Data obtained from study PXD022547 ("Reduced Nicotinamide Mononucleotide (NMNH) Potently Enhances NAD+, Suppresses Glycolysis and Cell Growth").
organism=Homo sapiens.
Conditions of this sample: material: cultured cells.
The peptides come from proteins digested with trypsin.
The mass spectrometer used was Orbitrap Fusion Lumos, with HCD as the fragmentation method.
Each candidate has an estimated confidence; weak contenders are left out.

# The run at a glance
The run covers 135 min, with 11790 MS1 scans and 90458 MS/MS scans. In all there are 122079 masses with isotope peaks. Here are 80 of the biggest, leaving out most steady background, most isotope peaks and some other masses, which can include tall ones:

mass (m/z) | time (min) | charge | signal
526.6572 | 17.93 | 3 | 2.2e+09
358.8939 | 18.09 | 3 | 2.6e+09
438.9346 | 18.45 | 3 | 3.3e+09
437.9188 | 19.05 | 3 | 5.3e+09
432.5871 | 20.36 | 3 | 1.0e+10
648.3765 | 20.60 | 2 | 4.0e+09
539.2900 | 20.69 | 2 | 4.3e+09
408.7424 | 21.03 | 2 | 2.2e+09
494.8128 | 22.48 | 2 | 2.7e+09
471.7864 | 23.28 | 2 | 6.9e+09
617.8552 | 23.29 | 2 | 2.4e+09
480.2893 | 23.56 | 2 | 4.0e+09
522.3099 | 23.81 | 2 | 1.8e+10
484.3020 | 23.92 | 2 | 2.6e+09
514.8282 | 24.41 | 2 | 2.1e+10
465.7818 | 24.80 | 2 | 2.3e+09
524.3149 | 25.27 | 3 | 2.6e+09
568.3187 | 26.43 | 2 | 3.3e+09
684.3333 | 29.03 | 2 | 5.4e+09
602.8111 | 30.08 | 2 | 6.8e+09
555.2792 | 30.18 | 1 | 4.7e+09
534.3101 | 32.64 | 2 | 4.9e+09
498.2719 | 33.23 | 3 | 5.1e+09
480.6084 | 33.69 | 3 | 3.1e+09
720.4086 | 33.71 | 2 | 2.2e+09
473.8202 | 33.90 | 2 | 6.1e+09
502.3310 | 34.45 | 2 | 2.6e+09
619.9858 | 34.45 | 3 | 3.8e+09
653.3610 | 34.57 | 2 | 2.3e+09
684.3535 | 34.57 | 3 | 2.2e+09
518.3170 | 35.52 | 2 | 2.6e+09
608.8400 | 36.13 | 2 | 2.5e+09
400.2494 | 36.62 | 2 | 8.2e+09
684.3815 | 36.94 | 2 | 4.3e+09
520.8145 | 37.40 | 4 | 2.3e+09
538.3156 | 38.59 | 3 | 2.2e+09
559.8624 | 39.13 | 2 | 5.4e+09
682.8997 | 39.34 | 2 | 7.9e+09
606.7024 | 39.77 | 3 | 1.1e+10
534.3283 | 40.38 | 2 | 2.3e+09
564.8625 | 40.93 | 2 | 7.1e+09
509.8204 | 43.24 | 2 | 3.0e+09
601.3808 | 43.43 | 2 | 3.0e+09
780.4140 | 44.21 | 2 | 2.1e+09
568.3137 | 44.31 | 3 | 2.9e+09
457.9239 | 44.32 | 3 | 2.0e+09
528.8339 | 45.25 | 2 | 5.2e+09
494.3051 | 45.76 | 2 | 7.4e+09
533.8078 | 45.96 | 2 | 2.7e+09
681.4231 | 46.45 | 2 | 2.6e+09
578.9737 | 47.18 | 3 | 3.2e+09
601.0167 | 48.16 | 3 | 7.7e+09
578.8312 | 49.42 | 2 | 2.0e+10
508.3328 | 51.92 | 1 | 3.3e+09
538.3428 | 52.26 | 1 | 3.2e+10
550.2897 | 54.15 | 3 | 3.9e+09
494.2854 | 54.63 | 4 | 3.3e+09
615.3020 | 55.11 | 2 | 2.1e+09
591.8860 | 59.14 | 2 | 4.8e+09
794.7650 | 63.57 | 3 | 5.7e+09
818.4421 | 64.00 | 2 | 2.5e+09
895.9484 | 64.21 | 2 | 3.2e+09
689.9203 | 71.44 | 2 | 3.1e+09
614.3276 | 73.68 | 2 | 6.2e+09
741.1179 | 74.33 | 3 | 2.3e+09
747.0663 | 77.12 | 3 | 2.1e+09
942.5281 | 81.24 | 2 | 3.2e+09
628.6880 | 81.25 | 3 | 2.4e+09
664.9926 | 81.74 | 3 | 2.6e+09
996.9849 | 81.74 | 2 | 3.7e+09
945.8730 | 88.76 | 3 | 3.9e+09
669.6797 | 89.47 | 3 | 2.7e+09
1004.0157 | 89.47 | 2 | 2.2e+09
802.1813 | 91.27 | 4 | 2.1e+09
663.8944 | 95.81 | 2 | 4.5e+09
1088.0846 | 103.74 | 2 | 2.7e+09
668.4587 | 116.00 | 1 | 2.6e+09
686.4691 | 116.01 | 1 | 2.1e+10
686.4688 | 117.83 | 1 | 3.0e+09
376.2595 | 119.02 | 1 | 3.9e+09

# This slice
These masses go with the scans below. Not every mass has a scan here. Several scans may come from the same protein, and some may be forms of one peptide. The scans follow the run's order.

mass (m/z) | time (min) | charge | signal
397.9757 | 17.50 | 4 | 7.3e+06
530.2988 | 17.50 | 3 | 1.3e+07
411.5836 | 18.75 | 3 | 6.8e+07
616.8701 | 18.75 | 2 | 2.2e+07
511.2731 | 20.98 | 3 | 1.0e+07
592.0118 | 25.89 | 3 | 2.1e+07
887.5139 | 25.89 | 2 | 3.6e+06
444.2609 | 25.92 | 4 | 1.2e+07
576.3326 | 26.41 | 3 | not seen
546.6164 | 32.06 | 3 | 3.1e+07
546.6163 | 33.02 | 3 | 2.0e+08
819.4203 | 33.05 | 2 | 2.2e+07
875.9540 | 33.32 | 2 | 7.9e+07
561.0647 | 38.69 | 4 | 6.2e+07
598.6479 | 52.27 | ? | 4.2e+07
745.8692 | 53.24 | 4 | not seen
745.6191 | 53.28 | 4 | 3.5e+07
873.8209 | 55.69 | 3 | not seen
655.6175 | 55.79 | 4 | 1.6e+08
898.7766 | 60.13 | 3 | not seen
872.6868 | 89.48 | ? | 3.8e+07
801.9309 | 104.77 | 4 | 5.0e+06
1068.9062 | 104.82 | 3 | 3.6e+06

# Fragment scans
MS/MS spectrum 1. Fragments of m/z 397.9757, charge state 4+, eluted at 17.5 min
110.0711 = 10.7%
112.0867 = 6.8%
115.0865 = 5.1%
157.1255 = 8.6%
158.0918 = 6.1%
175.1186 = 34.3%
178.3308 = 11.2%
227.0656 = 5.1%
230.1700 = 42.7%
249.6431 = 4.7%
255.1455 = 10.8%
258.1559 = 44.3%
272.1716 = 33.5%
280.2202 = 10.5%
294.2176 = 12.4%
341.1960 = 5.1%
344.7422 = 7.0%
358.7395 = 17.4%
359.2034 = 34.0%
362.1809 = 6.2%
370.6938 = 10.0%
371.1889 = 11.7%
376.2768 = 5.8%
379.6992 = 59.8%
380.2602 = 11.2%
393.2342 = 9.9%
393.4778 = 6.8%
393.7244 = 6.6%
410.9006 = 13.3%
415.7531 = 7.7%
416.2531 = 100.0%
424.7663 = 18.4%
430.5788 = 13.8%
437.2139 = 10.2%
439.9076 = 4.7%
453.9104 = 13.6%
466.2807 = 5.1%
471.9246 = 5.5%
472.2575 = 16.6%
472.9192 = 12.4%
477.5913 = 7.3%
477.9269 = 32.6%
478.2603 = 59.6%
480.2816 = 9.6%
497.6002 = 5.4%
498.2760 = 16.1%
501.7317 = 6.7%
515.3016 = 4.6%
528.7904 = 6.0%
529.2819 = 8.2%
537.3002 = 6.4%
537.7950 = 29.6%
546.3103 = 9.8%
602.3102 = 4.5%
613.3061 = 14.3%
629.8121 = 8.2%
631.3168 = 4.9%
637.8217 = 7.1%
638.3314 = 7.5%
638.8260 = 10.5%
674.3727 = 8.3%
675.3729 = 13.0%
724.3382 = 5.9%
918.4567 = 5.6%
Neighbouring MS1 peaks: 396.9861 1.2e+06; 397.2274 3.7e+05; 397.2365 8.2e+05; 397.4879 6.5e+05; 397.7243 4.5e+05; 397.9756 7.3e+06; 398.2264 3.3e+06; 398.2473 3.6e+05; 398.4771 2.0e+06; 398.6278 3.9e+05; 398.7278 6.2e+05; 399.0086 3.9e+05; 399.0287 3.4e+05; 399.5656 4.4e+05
Possible sequences:
#1 [TMT6plex]-K[TMT6plex]EDQDRSPR | almost certain
Protein: Germinal-center associated nuclear protein (MCM3AP, O60318)
Explained peaks: 112.0867: imm(R-NH3); 158.0918: y1-NH3; 175.1186: y1; 230.1700: intact tag; 249.6431: y4-NH3++; 255.1455: y2-NH3; 258.1559: y4++; 272.1716: y2; 294.2176: b1++; 341.1960: y3-H2O; 358.7395: b2++; 359.2034: y3; 370.6938: y6-H2O++; 371.1889: y6-NH3++; 379.6992: y6++; 393.4778: precursor-H2O++++; 393.7244: precursor-NH3++++; 410.9006: b6+++; 416.2531: b3++; 437.2139: y7++; 439.9076: b7+++; 472.2575: b8+++; 480.2816: b4++; 498.2760: y4-NH3; 501.7317: y8++; 515.3016: y4; 528.7904: b5-H2O++; 529.2819: b5-NH3++; 537.7950: b5++; 613.3061: y5-NH3

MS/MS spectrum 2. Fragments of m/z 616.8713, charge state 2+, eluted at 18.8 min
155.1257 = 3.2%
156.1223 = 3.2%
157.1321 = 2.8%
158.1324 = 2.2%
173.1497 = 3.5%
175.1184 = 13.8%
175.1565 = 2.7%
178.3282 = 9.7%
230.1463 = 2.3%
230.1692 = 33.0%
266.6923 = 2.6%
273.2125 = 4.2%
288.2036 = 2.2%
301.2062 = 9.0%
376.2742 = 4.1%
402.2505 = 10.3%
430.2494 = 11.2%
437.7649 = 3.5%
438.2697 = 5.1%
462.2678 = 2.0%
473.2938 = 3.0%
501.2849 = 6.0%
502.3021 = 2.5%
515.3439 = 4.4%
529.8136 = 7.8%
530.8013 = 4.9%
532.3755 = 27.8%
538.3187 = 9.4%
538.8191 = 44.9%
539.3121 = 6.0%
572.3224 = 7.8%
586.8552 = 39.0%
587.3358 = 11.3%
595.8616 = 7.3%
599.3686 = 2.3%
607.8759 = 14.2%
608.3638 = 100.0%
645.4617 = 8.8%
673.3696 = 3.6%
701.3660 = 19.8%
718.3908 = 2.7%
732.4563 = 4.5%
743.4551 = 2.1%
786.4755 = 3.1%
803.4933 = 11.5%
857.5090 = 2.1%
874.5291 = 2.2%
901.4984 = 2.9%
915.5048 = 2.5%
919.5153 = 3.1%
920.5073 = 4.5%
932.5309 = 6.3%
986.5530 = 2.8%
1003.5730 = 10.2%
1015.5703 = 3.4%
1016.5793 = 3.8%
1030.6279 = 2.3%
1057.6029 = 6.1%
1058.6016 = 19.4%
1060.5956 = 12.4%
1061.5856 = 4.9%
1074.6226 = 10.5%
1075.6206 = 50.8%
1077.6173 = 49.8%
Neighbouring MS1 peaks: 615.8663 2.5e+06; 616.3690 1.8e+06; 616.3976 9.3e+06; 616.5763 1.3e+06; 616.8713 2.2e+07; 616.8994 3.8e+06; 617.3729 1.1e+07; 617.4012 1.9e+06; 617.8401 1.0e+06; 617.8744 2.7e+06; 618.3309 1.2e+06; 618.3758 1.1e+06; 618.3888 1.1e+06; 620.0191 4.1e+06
Possible sequences:
#1 [TMT6plex]-AEAAEK[TMT6plex]R | almost certain
Protein: Caldesmon (CALD1, Q05682) (or a close relative)
Explained peaks: 175.1184: y1; 230.1692: intact tag; 273.2125: a1; 301.2062: b1; 402.2505: y5++; 430.2494: b2; 473.2938: a3; 501.2849: b3; 515.3439: y2-NH3; 529.8136: b6++; 532.3755: y2; 572.3224: b4; 608.3638: precursor-NH3++; 673.3696: a5; 701.3660: b5; 732.4563: y4; 803.4933: y5; 915.5048: y6-NH3; 932.5309: y6

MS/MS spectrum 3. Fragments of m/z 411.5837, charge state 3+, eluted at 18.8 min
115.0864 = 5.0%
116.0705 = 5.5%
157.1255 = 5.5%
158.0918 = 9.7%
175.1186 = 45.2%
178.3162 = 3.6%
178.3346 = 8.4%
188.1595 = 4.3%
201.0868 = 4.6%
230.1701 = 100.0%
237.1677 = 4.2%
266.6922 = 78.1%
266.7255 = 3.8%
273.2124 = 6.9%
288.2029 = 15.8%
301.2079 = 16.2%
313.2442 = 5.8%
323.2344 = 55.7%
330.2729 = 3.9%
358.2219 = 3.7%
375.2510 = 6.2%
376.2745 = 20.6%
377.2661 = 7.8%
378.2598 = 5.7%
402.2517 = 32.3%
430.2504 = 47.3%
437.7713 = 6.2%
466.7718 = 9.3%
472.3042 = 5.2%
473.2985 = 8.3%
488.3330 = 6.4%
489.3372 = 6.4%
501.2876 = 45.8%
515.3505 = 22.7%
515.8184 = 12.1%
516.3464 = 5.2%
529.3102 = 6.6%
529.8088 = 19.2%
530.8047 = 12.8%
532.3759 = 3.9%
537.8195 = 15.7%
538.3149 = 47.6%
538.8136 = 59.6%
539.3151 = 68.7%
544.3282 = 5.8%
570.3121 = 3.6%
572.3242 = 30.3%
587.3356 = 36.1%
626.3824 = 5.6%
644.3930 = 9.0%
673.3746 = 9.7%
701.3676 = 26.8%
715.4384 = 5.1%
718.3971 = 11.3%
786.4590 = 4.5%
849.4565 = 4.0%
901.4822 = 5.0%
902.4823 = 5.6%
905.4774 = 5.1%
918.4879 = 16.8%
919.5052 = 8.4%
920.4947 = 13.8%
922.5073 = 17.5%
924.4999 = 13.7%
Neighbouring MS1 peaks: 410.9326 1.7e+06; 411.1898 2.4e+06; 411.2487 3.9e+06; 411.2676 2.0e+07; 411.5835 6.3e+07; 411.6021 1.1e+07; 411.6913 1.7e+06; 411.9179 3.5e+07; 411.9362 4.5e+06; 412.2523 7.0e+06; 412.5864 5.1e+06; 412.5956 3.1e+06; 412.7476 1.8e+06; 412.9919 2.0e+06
Same neutral mass as scan 2, in a different charge state and at about the same time. The peaks in common include that scan's b1, b2, b3, b4, b5, y1, y2 and y5++.
Possible sequences:
#1 [TMT6plex]-AEAAEK[TMT6plex]R | almost certain
Protein: Caldesmon (CALD1, Q05682) (or a close relative)
Explained peaks: 158.0918: y1-NH3; 175.1186: y1; 230.1701: intact tag; 266.6922: y2++; 273.2124: a1; 301.2079: b1; 358.2219: y4-NH3++; 402.2517: y5++; 430.2504: b2; 466.7718: y6++; 501.2876: b3; 515.3505: y2-NH3; 532.3759: y2; 544.3282: a4; 572.3242: b4; 644.3930: y3-NH3; 673.3746: a5; 701.3676: b5

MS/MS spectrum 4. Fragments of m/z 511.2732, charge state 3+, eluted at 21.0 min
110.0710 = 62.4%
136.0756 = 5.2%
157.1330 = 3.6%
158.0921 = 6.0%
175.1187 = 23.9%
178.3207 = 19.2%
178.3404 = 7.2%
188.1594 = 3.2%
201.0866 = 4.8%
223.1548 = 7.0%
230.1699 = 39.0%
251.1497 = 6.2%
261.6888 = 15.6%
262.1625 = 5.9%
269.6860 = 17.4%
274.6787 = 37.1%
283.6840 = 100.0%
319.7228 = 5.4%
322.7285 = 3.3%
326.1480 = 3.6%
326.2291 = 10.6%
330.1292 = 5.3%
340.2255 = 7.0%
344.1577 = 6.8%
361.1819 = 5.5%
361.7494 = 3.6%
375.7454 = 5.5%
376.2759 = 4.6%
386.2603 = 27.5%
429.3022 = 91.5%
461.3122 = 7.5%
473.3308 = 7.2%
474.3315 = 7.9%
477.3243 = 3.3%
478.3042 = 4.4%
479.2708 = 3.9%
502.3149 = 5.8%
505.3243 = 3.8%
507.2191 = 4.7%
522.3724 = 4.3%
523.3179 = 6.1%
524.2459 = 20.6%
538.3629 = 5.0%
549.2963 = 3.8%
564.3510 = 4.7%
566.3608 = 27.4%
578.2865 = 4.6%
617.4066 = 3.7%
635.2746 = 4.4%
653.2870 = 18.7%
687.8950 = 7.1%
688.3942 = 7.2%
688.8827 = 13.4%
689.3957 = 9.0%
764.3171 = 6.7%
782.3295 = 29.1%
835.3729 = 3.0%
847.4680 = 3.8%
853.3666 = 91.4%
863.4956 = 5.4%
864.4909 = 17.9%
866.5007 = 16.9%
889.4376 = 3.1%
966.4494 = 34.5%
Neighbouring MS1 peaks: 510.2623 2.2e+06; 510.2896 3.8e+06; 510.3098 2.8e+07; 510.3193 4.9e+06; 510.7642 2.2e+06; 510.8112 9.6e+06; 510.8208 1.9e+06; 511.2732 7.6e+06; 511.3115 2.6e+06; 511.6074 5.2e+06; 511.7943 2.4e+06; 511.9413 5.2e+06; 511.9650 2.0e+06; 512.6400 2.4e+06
Possible sequences:
#1 AK[TMT6plex]HLAEEYGER | almost certain
Protein: WD repeat-containing protein 44 (WDR44, Q5JSH3)
Explained peaks: 110.0710: imm(H); 136.0756: imm(Y); 158.0921: y1-NH3; 175.1187: y1; 201.0866: internal AE; 223.1548: internal HL-CO; 230.1699: intact tag; 251.1497: internal HL; 274.6787: b3-H2O++; 283.6840: b3++; 330.1292: internal AEE; 340.2255: b4++; 344.1577: y3-NH3; 361.1819: y3; 375.7454: b5++; 429.3022: b2; 507.2191: y4-NH3; 524.2459: y4; 538.3629: a3; 566.3608: b3; 635.2746: y5-H2O; 653.2870: y5; 764.3171: y6-H2O; 782.3295: y6; 853.3666: y7; 966.4494: y8

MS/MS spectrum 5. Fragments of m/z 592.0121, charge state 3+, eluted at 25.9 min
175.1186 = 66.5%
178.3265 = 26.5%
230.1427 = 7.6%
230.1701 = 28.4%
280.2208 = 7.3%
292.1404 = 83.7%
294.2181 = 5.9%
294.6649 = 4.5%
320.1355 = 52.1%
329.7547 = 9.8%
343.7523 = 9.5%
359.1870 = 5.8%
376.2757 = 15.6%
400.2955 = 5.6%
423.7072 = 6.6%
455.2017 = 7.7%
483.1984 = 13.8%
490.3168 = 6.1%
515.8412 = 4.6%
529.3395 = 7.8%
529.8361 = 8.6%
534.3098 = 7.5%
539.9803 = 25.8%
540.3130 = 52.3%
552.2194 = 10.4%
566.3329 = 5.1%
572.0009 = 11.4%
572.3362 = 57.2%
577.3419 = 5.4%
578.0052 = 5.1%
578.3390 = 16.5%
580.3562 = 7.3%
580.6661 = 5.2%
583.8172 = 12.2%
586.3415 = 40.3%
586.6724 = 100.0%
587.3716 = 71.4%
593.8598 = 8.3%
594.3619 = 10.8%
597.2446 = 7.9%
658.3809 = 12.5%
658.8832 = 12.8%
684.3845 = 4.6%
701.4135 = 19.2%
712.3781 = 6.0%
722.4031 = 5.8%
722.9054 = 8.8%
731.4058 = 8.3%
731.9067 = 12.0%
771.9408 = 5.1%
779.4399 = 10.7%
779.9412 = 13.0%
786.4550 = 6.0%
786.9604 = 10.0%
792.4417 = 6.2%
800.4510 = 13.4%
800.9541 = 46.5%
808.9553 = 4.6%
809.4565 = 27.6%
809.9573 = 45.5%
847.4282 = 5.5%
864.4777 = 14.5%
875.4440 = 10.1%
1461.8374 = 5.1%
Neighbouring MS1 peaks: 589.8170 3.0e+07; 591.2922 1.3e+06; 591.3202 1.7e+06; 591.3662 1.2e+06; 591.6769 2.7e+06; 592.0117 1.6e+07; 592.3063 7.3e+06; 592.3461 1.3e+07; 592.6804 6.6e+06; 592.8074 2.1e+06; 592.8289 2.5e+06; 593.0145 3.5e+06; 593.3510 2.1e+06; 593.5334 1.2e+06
Possible sequences:
#1 [TMT6plex]-K[TMT6plex]VLEEEEQRR | almost certain
Protein: Caldesmon (CALD1, Q05682)
Explained peaks: 175.1186: y1; 230.1427: y3++; 230.1701: intact tag; 294.2181: b1++; 294.6649: y4++; 343.7523: b2++; 359.1870: y5++; 400.2955: b3++; 423.7072: y6++; 529.3395: b5++; 529.8361: b5++ M+1; 586.3415: precursor-NH3+++; 593.8598: b6++; 594.3619: b6++ M+1; 658.3809: b7++; 658.8832: b7++ M+1; 722.4031: b8++; 722.9054: b8++ M+1; 800.4510: b9++

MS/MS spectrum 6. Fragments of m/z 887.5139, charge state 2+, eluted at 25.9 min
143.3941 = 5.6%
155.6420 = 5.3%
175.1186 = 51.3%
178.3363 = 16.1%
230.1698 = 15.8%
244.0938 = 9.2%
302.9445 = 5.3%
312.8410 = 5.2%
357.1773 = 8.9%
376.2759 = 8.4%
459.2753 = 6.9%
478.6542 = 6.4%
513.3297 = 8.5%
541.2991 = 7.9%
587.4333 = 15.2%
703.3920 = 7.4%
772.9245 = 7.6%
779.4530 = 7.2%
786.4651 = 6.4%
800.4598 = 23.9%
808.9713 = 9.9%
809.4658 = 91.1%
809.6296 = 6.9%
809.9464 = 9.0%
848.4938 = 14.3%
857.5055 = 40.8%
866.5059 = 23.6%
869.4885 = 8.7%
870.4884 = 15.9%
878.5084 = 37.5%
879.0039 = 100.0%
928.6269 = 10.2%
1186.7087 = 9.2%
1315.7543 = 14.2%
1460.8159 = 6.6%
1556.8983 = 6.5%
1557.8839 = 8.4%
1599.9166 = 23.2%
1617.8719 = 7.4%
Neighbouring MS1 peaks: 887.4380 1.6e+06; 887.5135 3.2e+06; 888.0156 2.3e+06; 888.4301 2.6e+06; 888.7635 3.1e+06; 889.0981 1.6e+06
Possible sequences:
#1 [TMT6plex]-K[TMT6plex]VLEEEEQRR | almost certain
Protein: Caldesmon (CALD1, Q05682)
Explained peaks: 175.1186: y1; 230.1698: intact tag; 459.2753: y3; 587.4333: b1; 800.4598: b9++; 878.5084: precursor-H2O++; 879.0039: precursor-NH3++; 928.6269: b4; 1186.7087: b6; 1315.7543: b7; 1599.9166: b9

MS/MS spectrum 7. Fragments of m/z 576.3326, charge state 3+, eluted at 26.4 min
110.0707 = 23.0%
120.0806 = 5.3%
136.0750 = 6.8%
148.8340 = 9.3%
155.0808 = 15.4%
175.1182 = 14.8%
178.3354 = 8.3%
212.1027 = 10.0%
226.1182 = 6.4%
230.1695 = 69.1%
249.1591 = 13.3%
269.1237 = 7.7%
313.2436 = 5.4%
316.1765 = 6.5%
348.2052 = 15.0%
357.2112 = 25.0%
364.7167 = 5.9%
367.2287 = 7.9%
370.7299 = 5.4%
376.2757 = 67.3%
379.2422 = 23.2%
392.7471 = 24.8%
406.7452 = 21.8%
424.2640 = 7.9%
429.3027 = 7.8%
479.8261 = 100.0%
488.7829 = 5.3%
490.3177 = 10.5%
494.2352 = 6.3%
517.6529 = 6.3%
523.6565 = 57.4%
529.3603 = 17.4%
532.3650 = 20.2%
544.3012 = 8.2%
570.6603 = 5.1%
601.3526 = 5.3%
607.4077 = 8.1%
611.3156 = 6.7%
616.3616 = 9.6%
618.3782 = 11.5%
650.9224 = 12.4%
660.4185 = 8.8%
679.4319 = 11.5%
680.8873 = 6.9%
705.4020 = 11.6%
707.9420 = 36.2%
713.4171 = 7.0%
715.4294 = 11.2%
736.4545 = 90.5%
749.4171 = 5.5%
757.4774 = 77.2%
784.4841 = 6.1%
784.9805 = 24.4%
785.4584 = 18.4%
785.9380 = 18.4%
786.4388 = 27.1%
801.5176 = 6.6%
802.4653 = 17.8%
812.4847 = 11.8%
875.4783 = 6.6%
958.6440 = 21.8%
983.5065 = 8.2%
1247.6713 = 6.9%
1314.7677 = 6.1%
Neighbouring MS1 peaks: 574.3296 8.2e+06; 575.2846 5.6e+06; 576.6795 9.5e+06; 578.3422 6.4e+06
Possible sequences:
#1 [TMT6plex]-HIAAEEVSK[TMT6plex]ER | highly likely
Protein: Germinal-center associated nuclear protein (MCM3AP, O60318)
Explained peaks: 110.0707: imm(H); 175.1182: y1; 230.1695: intact tag; 367.2287: b1; 424.2640: y5++; 488.7829: y6++; 544.3012: y7-H2O++; 570.6603: precursor-NH3+++; 680.8873: y10++; 1247.6713: y9

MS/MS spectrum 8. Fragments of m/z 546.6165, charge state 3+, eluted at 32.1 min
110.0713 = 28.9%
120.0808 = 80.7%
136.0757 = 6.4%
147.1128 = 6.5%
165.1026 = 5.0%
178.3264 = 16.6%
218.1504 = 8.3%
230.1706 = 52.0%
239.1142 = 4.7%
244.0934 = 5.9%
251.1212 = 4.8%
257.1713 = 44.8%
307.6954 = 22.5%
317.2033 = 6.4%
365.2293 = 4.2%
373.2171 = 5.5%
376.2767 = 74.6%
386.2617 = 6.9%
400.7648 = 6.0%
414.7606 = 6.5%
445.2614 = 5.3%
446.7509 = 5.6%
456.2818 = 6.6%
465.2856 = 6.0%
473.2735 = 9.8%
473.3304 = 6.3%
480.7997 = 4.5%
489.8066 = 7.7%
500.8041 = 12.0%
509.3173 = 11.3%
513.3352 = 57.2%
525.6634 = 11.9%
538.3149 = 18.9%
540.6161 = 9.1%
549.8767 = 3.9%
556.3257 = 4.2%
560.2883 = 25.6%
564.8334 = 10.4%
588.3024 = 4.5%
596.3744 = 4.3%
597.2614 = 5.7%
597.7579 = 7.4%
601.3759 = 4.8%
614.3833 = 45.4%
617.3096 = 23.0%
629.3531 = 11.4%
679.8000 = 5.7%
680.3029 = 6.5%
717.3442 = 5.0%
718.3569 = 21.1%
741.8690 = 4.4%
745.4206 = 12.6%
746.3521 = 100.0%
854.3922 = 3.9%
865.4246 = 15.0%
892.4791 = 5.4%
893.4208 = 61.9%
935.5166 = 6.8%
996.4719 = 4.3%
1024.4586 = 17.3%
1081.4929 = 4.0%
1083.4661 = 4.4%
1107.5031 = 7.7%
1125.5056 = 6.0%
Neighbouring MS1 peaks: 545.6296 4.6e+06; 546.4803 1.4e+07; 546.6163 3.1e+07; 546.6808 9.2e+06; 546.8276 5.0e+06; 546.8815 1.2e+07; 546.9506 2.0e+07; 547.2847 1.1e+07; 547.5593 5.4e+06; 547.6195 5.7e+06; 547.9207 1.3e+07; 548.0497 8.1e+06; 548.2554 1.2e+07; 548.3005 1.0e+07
Possible sequences:
#1 [TMT6plex]-SQN[Deamidated]GEFMTHK[TMT6plex] | almost certain
Protein: Caldesmon (CALD1, Q05682)
Explained peaks: 110.0713: imm(H); 120.0808: imm(F); 230.1706: intact tag; 239.1142: internal TH; 244.0934: internal QN[Deamidated]; 257.1713: y2++; 307.6954: y3++; 317.2033: b1; 373.2171: y4++; 376.2767: y1; 445.2614: b2; 446.7509: y5++; 513.3352: y2; 540.6161: precursor-H2O+++; 560.2883: b3; 596.3744: y3-H2O; 614.3833: y3; 617.3096: b4; 718.3569: a5; 745.4206: y4; 746.3521: b5; 865.4246: a6; 893.4208: b6; 996.4719: a7; 1024.4586: b7; 1107.5031: b8-H2O; 1125.5056: b8

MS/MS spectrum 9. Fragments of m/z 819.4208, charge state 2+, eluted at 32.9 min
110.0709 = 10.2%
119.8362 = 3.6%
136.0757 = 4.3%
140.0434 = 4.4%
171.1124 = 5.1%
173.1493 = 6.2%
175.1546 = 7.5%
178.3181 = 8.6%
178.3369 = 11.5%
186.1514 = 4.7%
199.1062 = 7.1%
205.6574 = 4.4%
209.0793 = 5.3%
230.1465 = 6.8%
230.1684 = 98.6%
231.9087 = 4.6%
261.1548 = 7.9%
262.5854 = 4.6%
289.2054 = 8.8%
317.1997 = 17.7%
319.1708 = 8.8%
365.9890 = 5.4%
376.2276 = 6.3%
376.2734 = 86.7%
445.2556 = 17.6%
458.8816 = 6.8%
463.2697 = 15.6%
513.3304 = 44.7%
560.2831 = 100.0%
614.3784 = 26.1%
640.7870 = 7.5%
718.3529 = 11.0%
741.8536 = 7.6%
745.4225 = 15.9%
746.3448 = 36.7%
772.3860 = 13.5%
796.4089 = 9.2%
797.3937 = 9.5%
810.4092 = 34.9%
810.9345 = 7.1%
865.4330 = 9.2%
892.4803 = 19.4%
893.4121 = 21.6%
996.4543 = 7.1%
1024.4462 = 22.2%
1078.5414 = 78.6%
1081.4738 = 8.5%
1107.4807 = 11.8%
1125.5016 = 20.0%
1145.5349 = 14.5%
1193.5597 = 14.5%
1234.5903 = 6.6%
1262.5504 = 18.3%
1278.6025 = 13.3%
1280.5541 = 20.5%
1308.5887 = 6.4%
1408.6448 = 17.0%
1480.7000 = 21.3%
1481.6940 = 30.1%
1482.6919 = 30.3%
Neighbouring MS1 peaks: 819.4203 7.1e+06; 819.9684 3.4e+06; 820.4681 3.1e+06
Same neutral mass as scan 8, at another charge. The peaks in common include that scan's b5, b6, b7, b8, y1, y2, y3 and y4.
Possible sequences:
#1 [TMT6plex]-SQN[Deamidated]GEFMTHK[TMT6plex] | almost certain
Protein: Caldesmon (CALD1, Q05682)
Explained peaks: 110.0709: imm(H); 230.1684: intact tag; 289.2054: a1; 317.1997: b1; 376.2734: y1; 445.2556: b2; 513.3304: y2; 560.2831: b3; 614.3784: y3; 718.3529: a5; 745.4225: y4; 746.3448: b5; 810.4092: precursor-H2O++; 892.4803: y5; 893.4121: b6; 996.4543: a7; 1024.4462: b7; 1078.5414: y7; 1107.4807: b8-H2O; 1125.5016: b8; 1193.5597: y8; 1262.5504: b9

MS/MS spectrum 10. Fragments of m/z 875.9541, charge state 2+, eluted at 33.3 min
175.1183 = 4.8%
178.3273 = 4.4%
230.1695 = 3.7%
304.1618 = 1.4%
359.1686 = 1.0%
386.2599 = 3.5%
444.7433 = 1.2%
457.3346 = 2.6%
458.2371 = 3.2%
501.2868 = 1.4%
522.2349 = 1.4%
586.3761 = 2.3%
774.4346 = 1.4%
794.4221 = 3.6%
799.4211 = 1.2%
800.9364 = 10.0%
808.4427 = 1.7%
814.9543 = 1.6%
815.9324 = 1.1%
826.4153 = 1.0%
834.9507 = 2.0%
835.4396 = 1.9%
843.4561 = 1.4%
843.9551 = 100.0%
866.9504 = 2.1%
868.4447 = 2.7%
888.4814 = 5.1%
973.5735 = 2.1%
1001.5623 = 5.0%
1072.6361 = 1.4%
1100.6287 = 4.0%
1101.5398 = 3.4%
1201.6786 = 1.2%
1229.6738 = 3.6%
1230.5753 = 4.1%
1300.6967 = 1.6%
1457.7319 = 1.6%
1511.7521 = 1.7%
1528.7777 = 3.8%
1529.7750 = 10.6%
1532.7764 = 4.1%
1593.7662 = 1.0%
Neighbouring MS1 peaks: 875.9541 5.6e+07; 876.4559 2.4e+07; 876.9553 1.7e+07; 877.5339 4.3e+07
Possible sequences: none found

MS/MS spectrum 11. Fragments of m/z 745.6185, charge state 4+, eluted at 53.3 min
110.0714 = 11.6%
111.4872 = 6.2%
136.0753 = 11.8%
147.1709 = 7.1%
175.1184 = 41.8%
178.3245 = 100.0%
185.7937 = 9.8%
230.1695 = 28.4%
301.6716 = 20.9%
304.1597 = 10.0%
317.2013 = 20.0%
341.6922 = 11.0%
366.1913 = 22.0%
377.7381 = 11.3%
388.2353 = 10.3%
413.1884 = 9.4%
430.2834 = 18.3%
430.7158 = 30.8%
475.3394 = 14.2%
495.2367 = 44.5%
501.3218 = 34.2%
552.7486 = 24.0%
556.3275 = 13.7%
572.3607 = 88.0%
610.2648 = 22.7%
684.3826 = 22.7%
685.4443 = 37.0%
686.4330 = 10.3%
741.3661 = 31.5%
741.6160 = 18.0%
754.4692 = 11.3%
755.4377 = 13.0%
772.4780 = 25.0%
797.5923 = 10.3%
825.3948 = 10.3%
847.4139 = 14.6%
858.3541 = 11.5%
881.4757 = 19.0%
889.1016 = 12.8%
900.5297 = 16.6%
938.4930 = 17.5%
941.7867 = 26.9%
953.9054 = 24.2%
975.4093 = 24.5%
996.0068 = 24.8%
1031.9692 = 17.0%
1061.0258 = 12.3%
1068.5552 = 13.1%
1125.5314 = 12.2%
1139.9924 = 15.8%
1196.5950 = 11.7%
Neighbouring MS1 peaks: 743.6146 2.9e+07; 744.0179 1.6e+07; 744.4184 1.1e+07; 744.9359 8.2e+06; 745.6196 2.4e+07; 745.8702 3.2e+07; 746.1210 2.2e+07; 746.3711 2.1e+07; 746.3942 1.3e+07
Possible sequences:
#1 [TMT6plex]-SLAALSQIAYQRNDDDEEEAARER | almost certain
Protein: a variant or close relative of Caldesmon (CALD1, Q05682)
Explained peaks: 136.0753: imm(Y); 175.1184: y1; 230.1695: intact tag; 301.6716: y5++; 304.1597: y2; 317.2013: b1; 366.1913: y6++; 430.2834: b2; 430.7158: y7++; 495.2367: y8++; 501.3218: b3; 552.7486: y9++; 572.3607: b4; 610.2648: y10++; 685.4443: b5; 741.3661: precursor-NH3++++; 741.6160: precursor-NH3++++ M+1; 754.4692: b6-H2O; 772.4780: b6; 858.3541: y14-NH3++; 900.5297: b7; 938.4930: b15++; 975.4093: y16-NH3++; 996.0068: b16++; 1031.9692: y17-NH3++

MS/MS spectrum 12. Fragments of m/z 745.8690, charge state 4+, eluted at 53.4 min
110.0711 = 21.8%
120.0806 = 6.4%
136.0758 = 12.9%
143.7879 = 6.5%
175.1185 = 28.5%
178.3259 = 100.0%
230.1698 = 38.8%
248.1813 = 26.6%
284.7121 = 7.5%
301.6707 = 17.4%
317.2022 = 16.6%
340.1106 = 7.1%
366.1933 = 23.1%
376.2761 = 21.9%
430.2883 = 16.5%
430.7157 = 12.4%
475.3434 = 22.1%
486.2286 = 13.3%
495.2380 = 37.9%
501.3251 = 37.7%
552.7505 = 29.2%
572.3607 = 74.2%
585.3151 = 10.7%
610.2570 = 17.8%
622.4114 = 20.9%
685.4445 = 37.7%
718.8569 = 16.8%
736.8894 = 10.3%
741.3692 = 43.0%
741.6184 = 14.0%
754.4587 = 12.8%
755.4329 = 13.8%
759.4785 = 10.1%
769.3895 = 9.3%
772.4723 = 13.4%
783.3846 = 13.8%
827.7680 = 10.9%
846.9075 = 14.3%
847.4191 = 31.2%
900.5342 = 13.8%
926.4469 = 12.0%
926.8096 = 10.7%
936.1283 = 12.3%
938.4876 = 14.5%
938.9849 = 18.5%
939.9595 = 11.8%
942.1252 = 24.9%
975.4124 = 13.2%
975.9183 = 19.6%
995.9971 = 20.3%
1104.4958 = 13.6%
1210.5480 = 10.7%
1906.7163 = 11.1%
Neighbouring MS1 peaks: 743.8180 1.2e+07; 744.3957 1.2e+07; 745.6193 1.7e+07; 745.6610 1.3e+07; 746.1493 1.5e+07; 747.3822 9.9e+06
Possible sequences:
#1 [TMT6plex]-SLAALSQIAYQRNDDDEEEAARER as its M+1 isotope | highly likely
Protein: a variant or close relative of Caldesmon (CALD1, Q05682)
Explained peaks: 136.0758: imm(Y); 175.1185: y1; 230.1698: intact tag; 301.6707: y5++; 317.2022: b1; 366.1933: y6++; 430.2883: b2; 430.7157: y7++; 486.2286: y8-H2O++; 495.2380: y8++; 501.3251: b3; 552.7505: y9++; 572.3607: b4; 585.3151: y5-NH3; 610.2570: y10++; 685.4445: b5; 741.3692: precursor-NH3++++; 741.6184: precursor-NH3++++ M+1; 754.4587: b6-H2O; 772.4723: b6; 900.5342: b7; 938.4876: b15++; 938.9849: b15++ M+1; 975.4124: y16-NH3++; 975.9183: y16-NH3++ M+1; 995.9971: b16++; 1104.4958: y9

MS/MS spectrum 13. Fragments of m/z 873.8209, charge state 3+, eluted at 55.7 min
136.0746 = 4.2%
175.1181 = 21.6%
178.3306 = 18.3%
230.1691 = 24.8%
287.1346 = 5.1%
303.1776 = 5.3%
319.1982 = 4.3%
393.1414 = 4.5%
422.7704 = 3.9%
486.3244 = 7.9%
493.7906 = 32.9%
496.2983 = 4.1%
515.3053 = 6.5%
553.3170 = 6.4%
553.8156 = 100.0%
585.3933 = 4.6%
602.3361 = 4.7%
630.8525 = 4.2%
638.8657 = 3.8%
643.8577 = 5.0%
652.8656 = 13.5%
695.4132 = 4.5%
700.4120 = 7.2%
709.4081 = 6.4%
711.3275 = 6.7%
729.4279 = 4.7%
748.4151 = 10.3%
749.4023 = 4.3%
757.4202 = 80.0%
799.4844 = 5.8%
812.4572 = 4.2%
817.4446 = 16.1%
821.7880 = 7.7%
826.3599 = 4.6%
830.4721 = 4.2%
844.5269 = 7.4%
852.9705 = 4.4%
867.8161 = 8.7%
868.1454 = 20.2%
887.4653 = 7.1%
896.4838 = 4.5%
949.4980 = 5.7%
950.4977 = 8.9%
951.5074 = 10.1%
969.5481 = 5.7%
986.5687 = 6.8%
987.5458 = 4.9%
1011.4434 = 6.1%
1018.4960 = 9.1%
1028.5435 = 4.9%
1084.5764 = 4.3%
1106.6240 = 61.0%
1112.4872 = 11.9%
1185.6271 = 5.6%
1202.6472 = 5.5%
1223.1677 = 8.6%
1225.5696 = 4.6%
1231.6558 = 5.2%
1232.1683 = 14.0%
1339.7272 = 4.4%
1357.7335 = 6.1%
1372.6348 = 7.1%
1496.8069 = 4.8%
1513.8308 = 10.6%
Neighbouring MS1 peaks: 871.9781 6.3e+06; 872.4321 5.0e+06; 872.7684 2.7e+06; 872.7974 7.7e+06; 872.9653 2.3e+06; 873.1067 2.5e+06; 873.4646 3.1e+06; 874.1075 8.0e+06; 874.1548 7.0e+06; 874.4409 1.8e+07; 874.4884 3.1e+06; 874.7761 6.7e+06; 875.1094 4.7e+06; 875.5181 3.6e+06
Possible sequences:
#1 [TMT6plex]-QK[TMT6plex]EFDPTITDASLSLPSRR | almost certain
Protein: Caldesmon (CALD1, Q05682)
Explained peaks: 175.1181: y1; 230.1691: intact tag; 422.7704: b3++; 493.7906: y9++; 496.2983: b4++; 515.3053: y4; 553.8156: b5++; 602.3361: b6++; 643.8577: b7-H2O++; 652.8656: b7++; 709.4081: b8++; 748.4151: y14-H2O++; 749.4023: internal K[TMT6plex]EFD; 757.4202: y14++; 817.4446: b10++; 844.5269: b3; 852.9705: b11++; 867.8161: precursor-H2O+++; 868.1454: precursor-NH3+++; 887.4653: b12-H2O++; 896.4838: b12++; 969.5481: y9-NH3; 986.5687: y9; 1084.5764: y10-NH3; 1106.6240: b5; 1185.6271: y11-NH3; 1202.6472: y11; 1223.1677: b18++; 1496.8069: y14-NH3; 1513.8308: y14

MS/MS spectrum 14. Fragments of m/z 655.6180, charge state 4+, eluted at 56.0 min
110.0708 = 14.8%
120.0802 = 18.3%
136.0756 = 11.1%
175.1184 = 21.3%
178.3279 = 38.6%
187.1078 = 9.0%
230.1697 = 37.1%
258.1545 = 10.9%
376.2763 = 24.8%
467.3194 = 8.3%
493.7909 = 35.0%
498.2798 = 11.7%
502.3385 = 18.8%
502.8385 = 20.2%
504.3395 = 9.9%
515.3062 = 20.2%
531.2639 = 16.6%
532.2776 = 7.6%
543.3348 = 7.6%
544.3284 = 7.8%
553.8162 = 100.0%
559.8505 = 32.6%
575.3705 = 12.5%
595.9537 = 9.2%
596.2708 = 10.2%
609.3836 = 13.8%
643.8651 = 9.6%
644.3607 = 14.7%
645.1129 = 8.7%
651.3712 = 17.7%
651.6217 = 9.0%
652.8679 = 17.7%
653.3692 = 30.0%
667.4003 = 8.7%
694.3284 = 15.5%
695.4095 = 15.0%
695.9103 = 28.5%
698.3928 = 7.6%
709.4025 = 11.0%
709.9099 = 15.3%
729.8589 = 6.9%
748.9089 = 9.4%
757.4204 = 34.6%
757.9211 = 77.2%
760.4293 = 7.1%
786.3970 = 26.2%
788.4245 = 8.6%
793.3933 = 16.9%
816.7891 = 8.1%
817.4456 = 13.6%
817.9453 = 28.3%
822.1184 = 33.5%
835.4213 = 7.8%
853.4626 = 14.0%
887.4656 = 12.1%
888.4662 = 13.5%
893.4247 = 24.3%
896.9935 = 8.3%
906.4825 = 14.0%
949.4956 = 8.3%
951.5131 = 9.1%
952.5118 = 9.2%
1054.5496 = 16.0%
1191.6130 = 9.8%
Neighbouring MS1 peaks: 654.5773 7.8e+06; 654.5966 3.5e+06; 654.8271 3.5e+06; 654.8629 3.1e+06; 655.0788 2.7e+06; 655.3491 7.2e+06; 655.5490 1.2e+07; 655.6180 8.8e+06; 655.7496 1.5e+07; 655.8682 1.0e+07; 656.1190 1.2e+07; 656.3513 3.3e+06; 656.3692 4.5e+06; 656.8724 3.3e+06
The same neutral mass as scan 13, at another charge and at about the same time. The peaks in common include that scan's b5++, b7++, b8++, b10++, y1, y4, y9++ and y14++.
Possible sequences:
#1 [TMT6plex]-QK[TMT6plex]EFDPTITDASLSLPSRR | highly likely
Protein: Caldesmon (CALD1, Q05682)
Explained peaks: 120.0802: imm(F); 175.1184: y1; 230.1697: intact tag; 258.1545: y4++; 493.7909: y9++; 498.2798: y4-NH3; 515.3062: y4; 553.8162: b5++; 643.8651: b7-H2O++; 644.3607: b7-NH3++; 651.3712: precursor-NH3++++; 651.6217: precursor-NH3++++ M+1; 652.8679: b7++; 698.3928: y6-NH3; 709.4025: b8++; 709.9099: b8++ M+1; 748.9089: y14-NH3++; 757.4204: y14++; 817.4456: b10++; 887.4656: b12-H2O++; 888.4662: y16++

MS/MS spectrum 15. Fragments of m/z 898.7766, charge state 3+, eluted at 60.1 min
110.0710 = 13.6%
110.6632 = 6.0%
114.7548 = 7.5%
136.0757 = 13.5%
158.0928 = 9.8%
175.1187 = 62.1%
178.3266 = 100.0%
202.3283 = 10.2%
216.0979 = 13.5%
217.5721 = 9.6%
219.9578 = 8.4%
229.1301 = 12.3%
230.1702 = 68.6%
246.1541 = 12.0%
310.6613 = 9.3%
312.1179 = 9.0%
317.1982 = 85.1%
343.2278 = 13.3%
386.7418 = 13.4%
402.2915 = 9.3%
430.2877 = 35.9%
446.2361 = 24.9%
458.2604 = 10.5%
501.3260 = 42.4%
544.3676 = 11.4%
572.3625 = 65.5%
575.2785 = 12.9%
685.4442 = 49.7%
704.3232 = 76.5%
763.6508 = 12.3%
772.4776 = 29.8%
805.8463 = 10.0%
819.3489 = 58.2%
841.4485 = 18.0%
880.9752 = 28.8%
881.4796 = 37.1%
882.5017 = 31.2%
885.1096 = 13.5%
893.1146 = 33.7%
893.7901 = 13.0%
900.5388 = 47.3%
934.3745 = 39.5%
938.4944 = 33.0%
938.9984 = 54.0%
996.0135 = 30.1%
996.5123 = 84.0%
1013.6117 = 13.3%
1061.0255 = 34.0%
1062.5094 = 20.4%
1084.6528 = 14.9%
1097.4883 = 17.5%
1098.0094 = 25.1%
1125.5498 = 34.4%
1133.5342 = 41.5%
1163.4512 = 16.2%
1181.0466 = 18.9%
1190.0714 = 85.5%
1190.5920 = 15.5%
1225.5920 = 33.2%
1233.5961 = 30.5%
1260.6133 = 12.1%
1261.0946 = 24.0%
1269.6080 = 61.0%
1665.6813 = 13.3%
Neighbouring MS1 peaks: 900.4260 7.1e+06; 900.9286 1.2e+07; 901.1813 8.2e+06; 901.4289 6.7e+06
Compared with scan 11, the neutral mass is about 285.14 Da lighter. The peaks in common include scan 11's b3, b4, b5, b6, b7, b15++, b16++ and y1.
Possible sequences:
#1 [TMT6plex]-SLAALSQIAYQRNDDDEEEAAR | almost certain
Protein: a variant or close relative of Caldesmon (CALD1, Q05682)
Explained peaks: 136.0757: imm(Y); 158.0928: y1-NH3; 175.1187: y1; 216.0979: internal SQ; 229.1301: y2-NH3; 230.1702: intact tag; 246.1541: y2; 317.1982: b1; 402.2915: a2; 430.2877: b2; 446.2361: y4; 501.3260: b3; 544.3676: a4; 572.3625: b4; 575.2785: y5; 685.4442: b5; 704.3232: y6; 772.4776: b6; 805.8463: y13++; 819.3489: y7; 880.9752: b14++; 881.4796: b14++ M+1; 893.1146: precursor-NH3+++; 900.5388: b7; 934.3745: y8; 938.4944: b15++; 938.9984: b15++ M+1; 996.0135: b16++; 1013.6117: b8; 1084.6528: b9; 1097.4883: y19++; 1163.4512: y10; 1181.0466: b19-NH3++; 1260.6133: b21++

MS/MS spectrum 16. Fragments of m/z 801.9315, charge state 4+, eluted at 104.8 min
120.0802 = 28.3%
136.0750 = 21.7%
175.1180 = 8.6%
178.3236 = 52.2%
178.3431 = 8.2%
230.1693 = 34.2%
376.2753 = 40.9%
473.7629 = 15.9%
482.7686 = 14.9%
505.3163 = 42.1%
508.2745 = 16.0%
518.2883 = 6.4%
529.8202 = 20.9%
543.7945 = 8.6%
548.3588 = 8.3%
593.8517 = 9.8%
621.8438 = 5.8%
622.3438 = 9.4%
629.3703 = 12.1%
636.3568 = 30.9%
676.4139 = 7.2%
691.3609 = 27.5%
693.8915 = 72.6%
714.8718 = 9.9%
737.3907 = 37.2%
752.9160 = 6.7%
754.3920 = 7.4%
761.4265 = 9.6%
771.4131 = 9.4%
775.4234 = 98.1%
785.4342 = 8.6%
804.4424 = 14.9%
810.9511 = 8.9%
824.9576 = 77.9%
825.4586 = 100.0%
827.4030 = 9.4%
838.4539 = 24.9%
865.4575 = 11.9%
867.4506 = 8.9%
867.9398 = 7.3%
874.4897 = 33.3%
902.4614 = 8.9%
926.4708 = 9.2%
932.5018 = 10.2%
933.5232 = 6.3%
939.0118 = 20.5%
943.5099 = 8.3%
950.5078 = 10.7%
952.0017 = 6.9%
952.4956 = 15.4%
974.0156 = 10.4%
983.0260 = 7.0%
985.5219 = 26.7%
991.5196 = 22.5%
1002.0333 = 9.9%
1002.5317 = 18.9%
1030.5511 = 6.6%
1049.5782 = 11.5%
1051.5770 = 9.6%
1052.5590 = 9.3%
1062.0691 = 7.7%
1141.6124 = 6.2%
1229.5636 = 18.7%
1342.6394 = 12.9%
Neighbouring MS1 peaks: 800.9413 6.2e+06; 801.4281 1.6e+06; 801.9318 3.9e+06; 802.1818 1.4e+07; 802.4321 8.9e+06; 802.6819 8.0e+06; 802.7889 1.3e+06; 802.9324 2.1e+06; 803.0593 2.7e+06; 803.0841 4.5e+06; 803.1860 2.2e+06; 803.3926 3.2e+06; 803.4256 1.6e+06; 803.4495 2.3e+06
Possible sequences:
#1 [TMT6plex]-FQADLQTAVVVANDIK[TMT6plex]C[Carbamidomethyl]EAQQELR | highly likely
Protein: Cytospin-B (SPECC1, Q5M775)
Explained peaks: 120.0802: imm(F); 175.1180: y1; 230.1693: intact tag; 691.3609: b4; 804.4424: b5; 902.4614: y13++; 932.5018: b6; 952.0017: y14++; 952.4956: y14++ M+1
Looks chimeric with: [TMT6plex]-IK[TMT6plex]WGDAGAEYVVESTGVFTTMEK[TMT6plex]/4 at m/z 802.18, with 376.2753: y1; 505.3163: y2; 636.3568: y3; 838.4539: y5; 985.5219: y6; 1141.6124: y8

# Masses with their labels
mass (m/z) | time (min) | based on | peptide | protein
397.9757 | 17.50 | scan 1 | [TMT6plex]-K[TMT6plex]EDQDRSPR | MCM3AP
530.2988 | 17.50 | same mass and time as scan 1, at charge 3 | [TMT6plex]-K[TMT6plex]EDQDRSPR | MCM3AP
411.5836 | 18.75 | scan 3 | [TMT6plex]-AEAAEK[TMT6plex]R | CALD1 (or a close relative)
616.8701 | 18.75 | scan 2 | [TMT6plex]-AEAAEK[TMT6plex]R | CALD1 (or a close relative)
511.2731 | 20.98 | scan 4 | AK[TMT6plex]HLAEEYGER | WDR44
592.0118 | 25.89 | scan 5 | [TMT6plex]-K[TMT6plex]VLEEEEQRR | CALD1
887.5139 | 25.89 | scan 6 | [TMT6plex]-K[TMT6plex]VLEEEEQRR | CALD1
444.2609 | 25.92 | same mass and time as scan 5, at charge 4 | [TMT6plex]-K[TMT6plex]VLEEEEQRR | CALD1
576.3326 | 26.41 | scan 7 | [TMT6plex]-HIAAEEVSK[TMT6plex]ER | MCM3AP
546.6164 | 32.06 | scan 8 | [TMT6plex]-SQN[Deamidated]GEFMTHK[TMT6plex] | CALD1
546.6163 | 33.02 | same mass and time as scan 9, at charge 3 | [TMT6plex]-SQN[Deamidated]GEFMTHK[TMT6plex] | CALD1
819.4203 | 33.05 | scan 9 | [TMT6plex]-SQN[Deamidated]GEFMTHK[TMT6plex] | CALD1
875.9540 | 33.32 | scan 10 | unassigned | -
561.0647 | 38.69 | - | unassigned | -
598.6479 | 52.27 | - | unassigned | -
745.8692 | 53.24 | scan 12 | [TMT6plex]-SLAALSQIAYQRNDDDEEEAARER as its M+1 isotope | a variant or close relative of CALD1
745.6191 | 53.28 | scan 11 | [TMT6plex]-SLAALSQIAYQRNDDDEEEAARER | a variant or close relative of CALD1
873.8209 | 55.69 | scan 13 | [TMT6plex]-QK[TMT6plex]EFDPTITDASLSLPSRR | CALD1
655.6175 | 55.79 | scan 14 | [TMT6plex]-QK[TMT6plex]EFDPTITDASLSLPSRR | CALD1
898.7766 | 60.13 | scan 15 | [TMT6plex]-SLAALSQIAYQRNDDDEEEAAR | a variant or close relative of CALD1
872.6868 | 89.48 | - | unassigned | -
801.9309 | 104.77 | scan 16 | [TMT6plex]-FQADLQTAVVVANDIK[TMT6plex]C[Carbamidomethyl]EAQQELR | SPECC1
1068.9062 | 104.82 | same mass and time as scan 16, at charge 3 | [TMT6plex]-FQADLQTAVVVANDIK[TMT6plex]C[Carbamidomethyl]EAQQELR | SPECC1

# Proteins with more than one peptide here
- Scans 1 and 7: 2 peptides of Germinal-center associated nuclear protein (MCM3AP, O60318). These scans cover residues 294-302 and 1132-1142 of its 1980 residues.
- Scans 2, 3, 5, 6, 8, 9, 11, 12, 13, 14 and 15: 6 peptides of Caldesmon (CALD1, Q05682) or of its close relatives.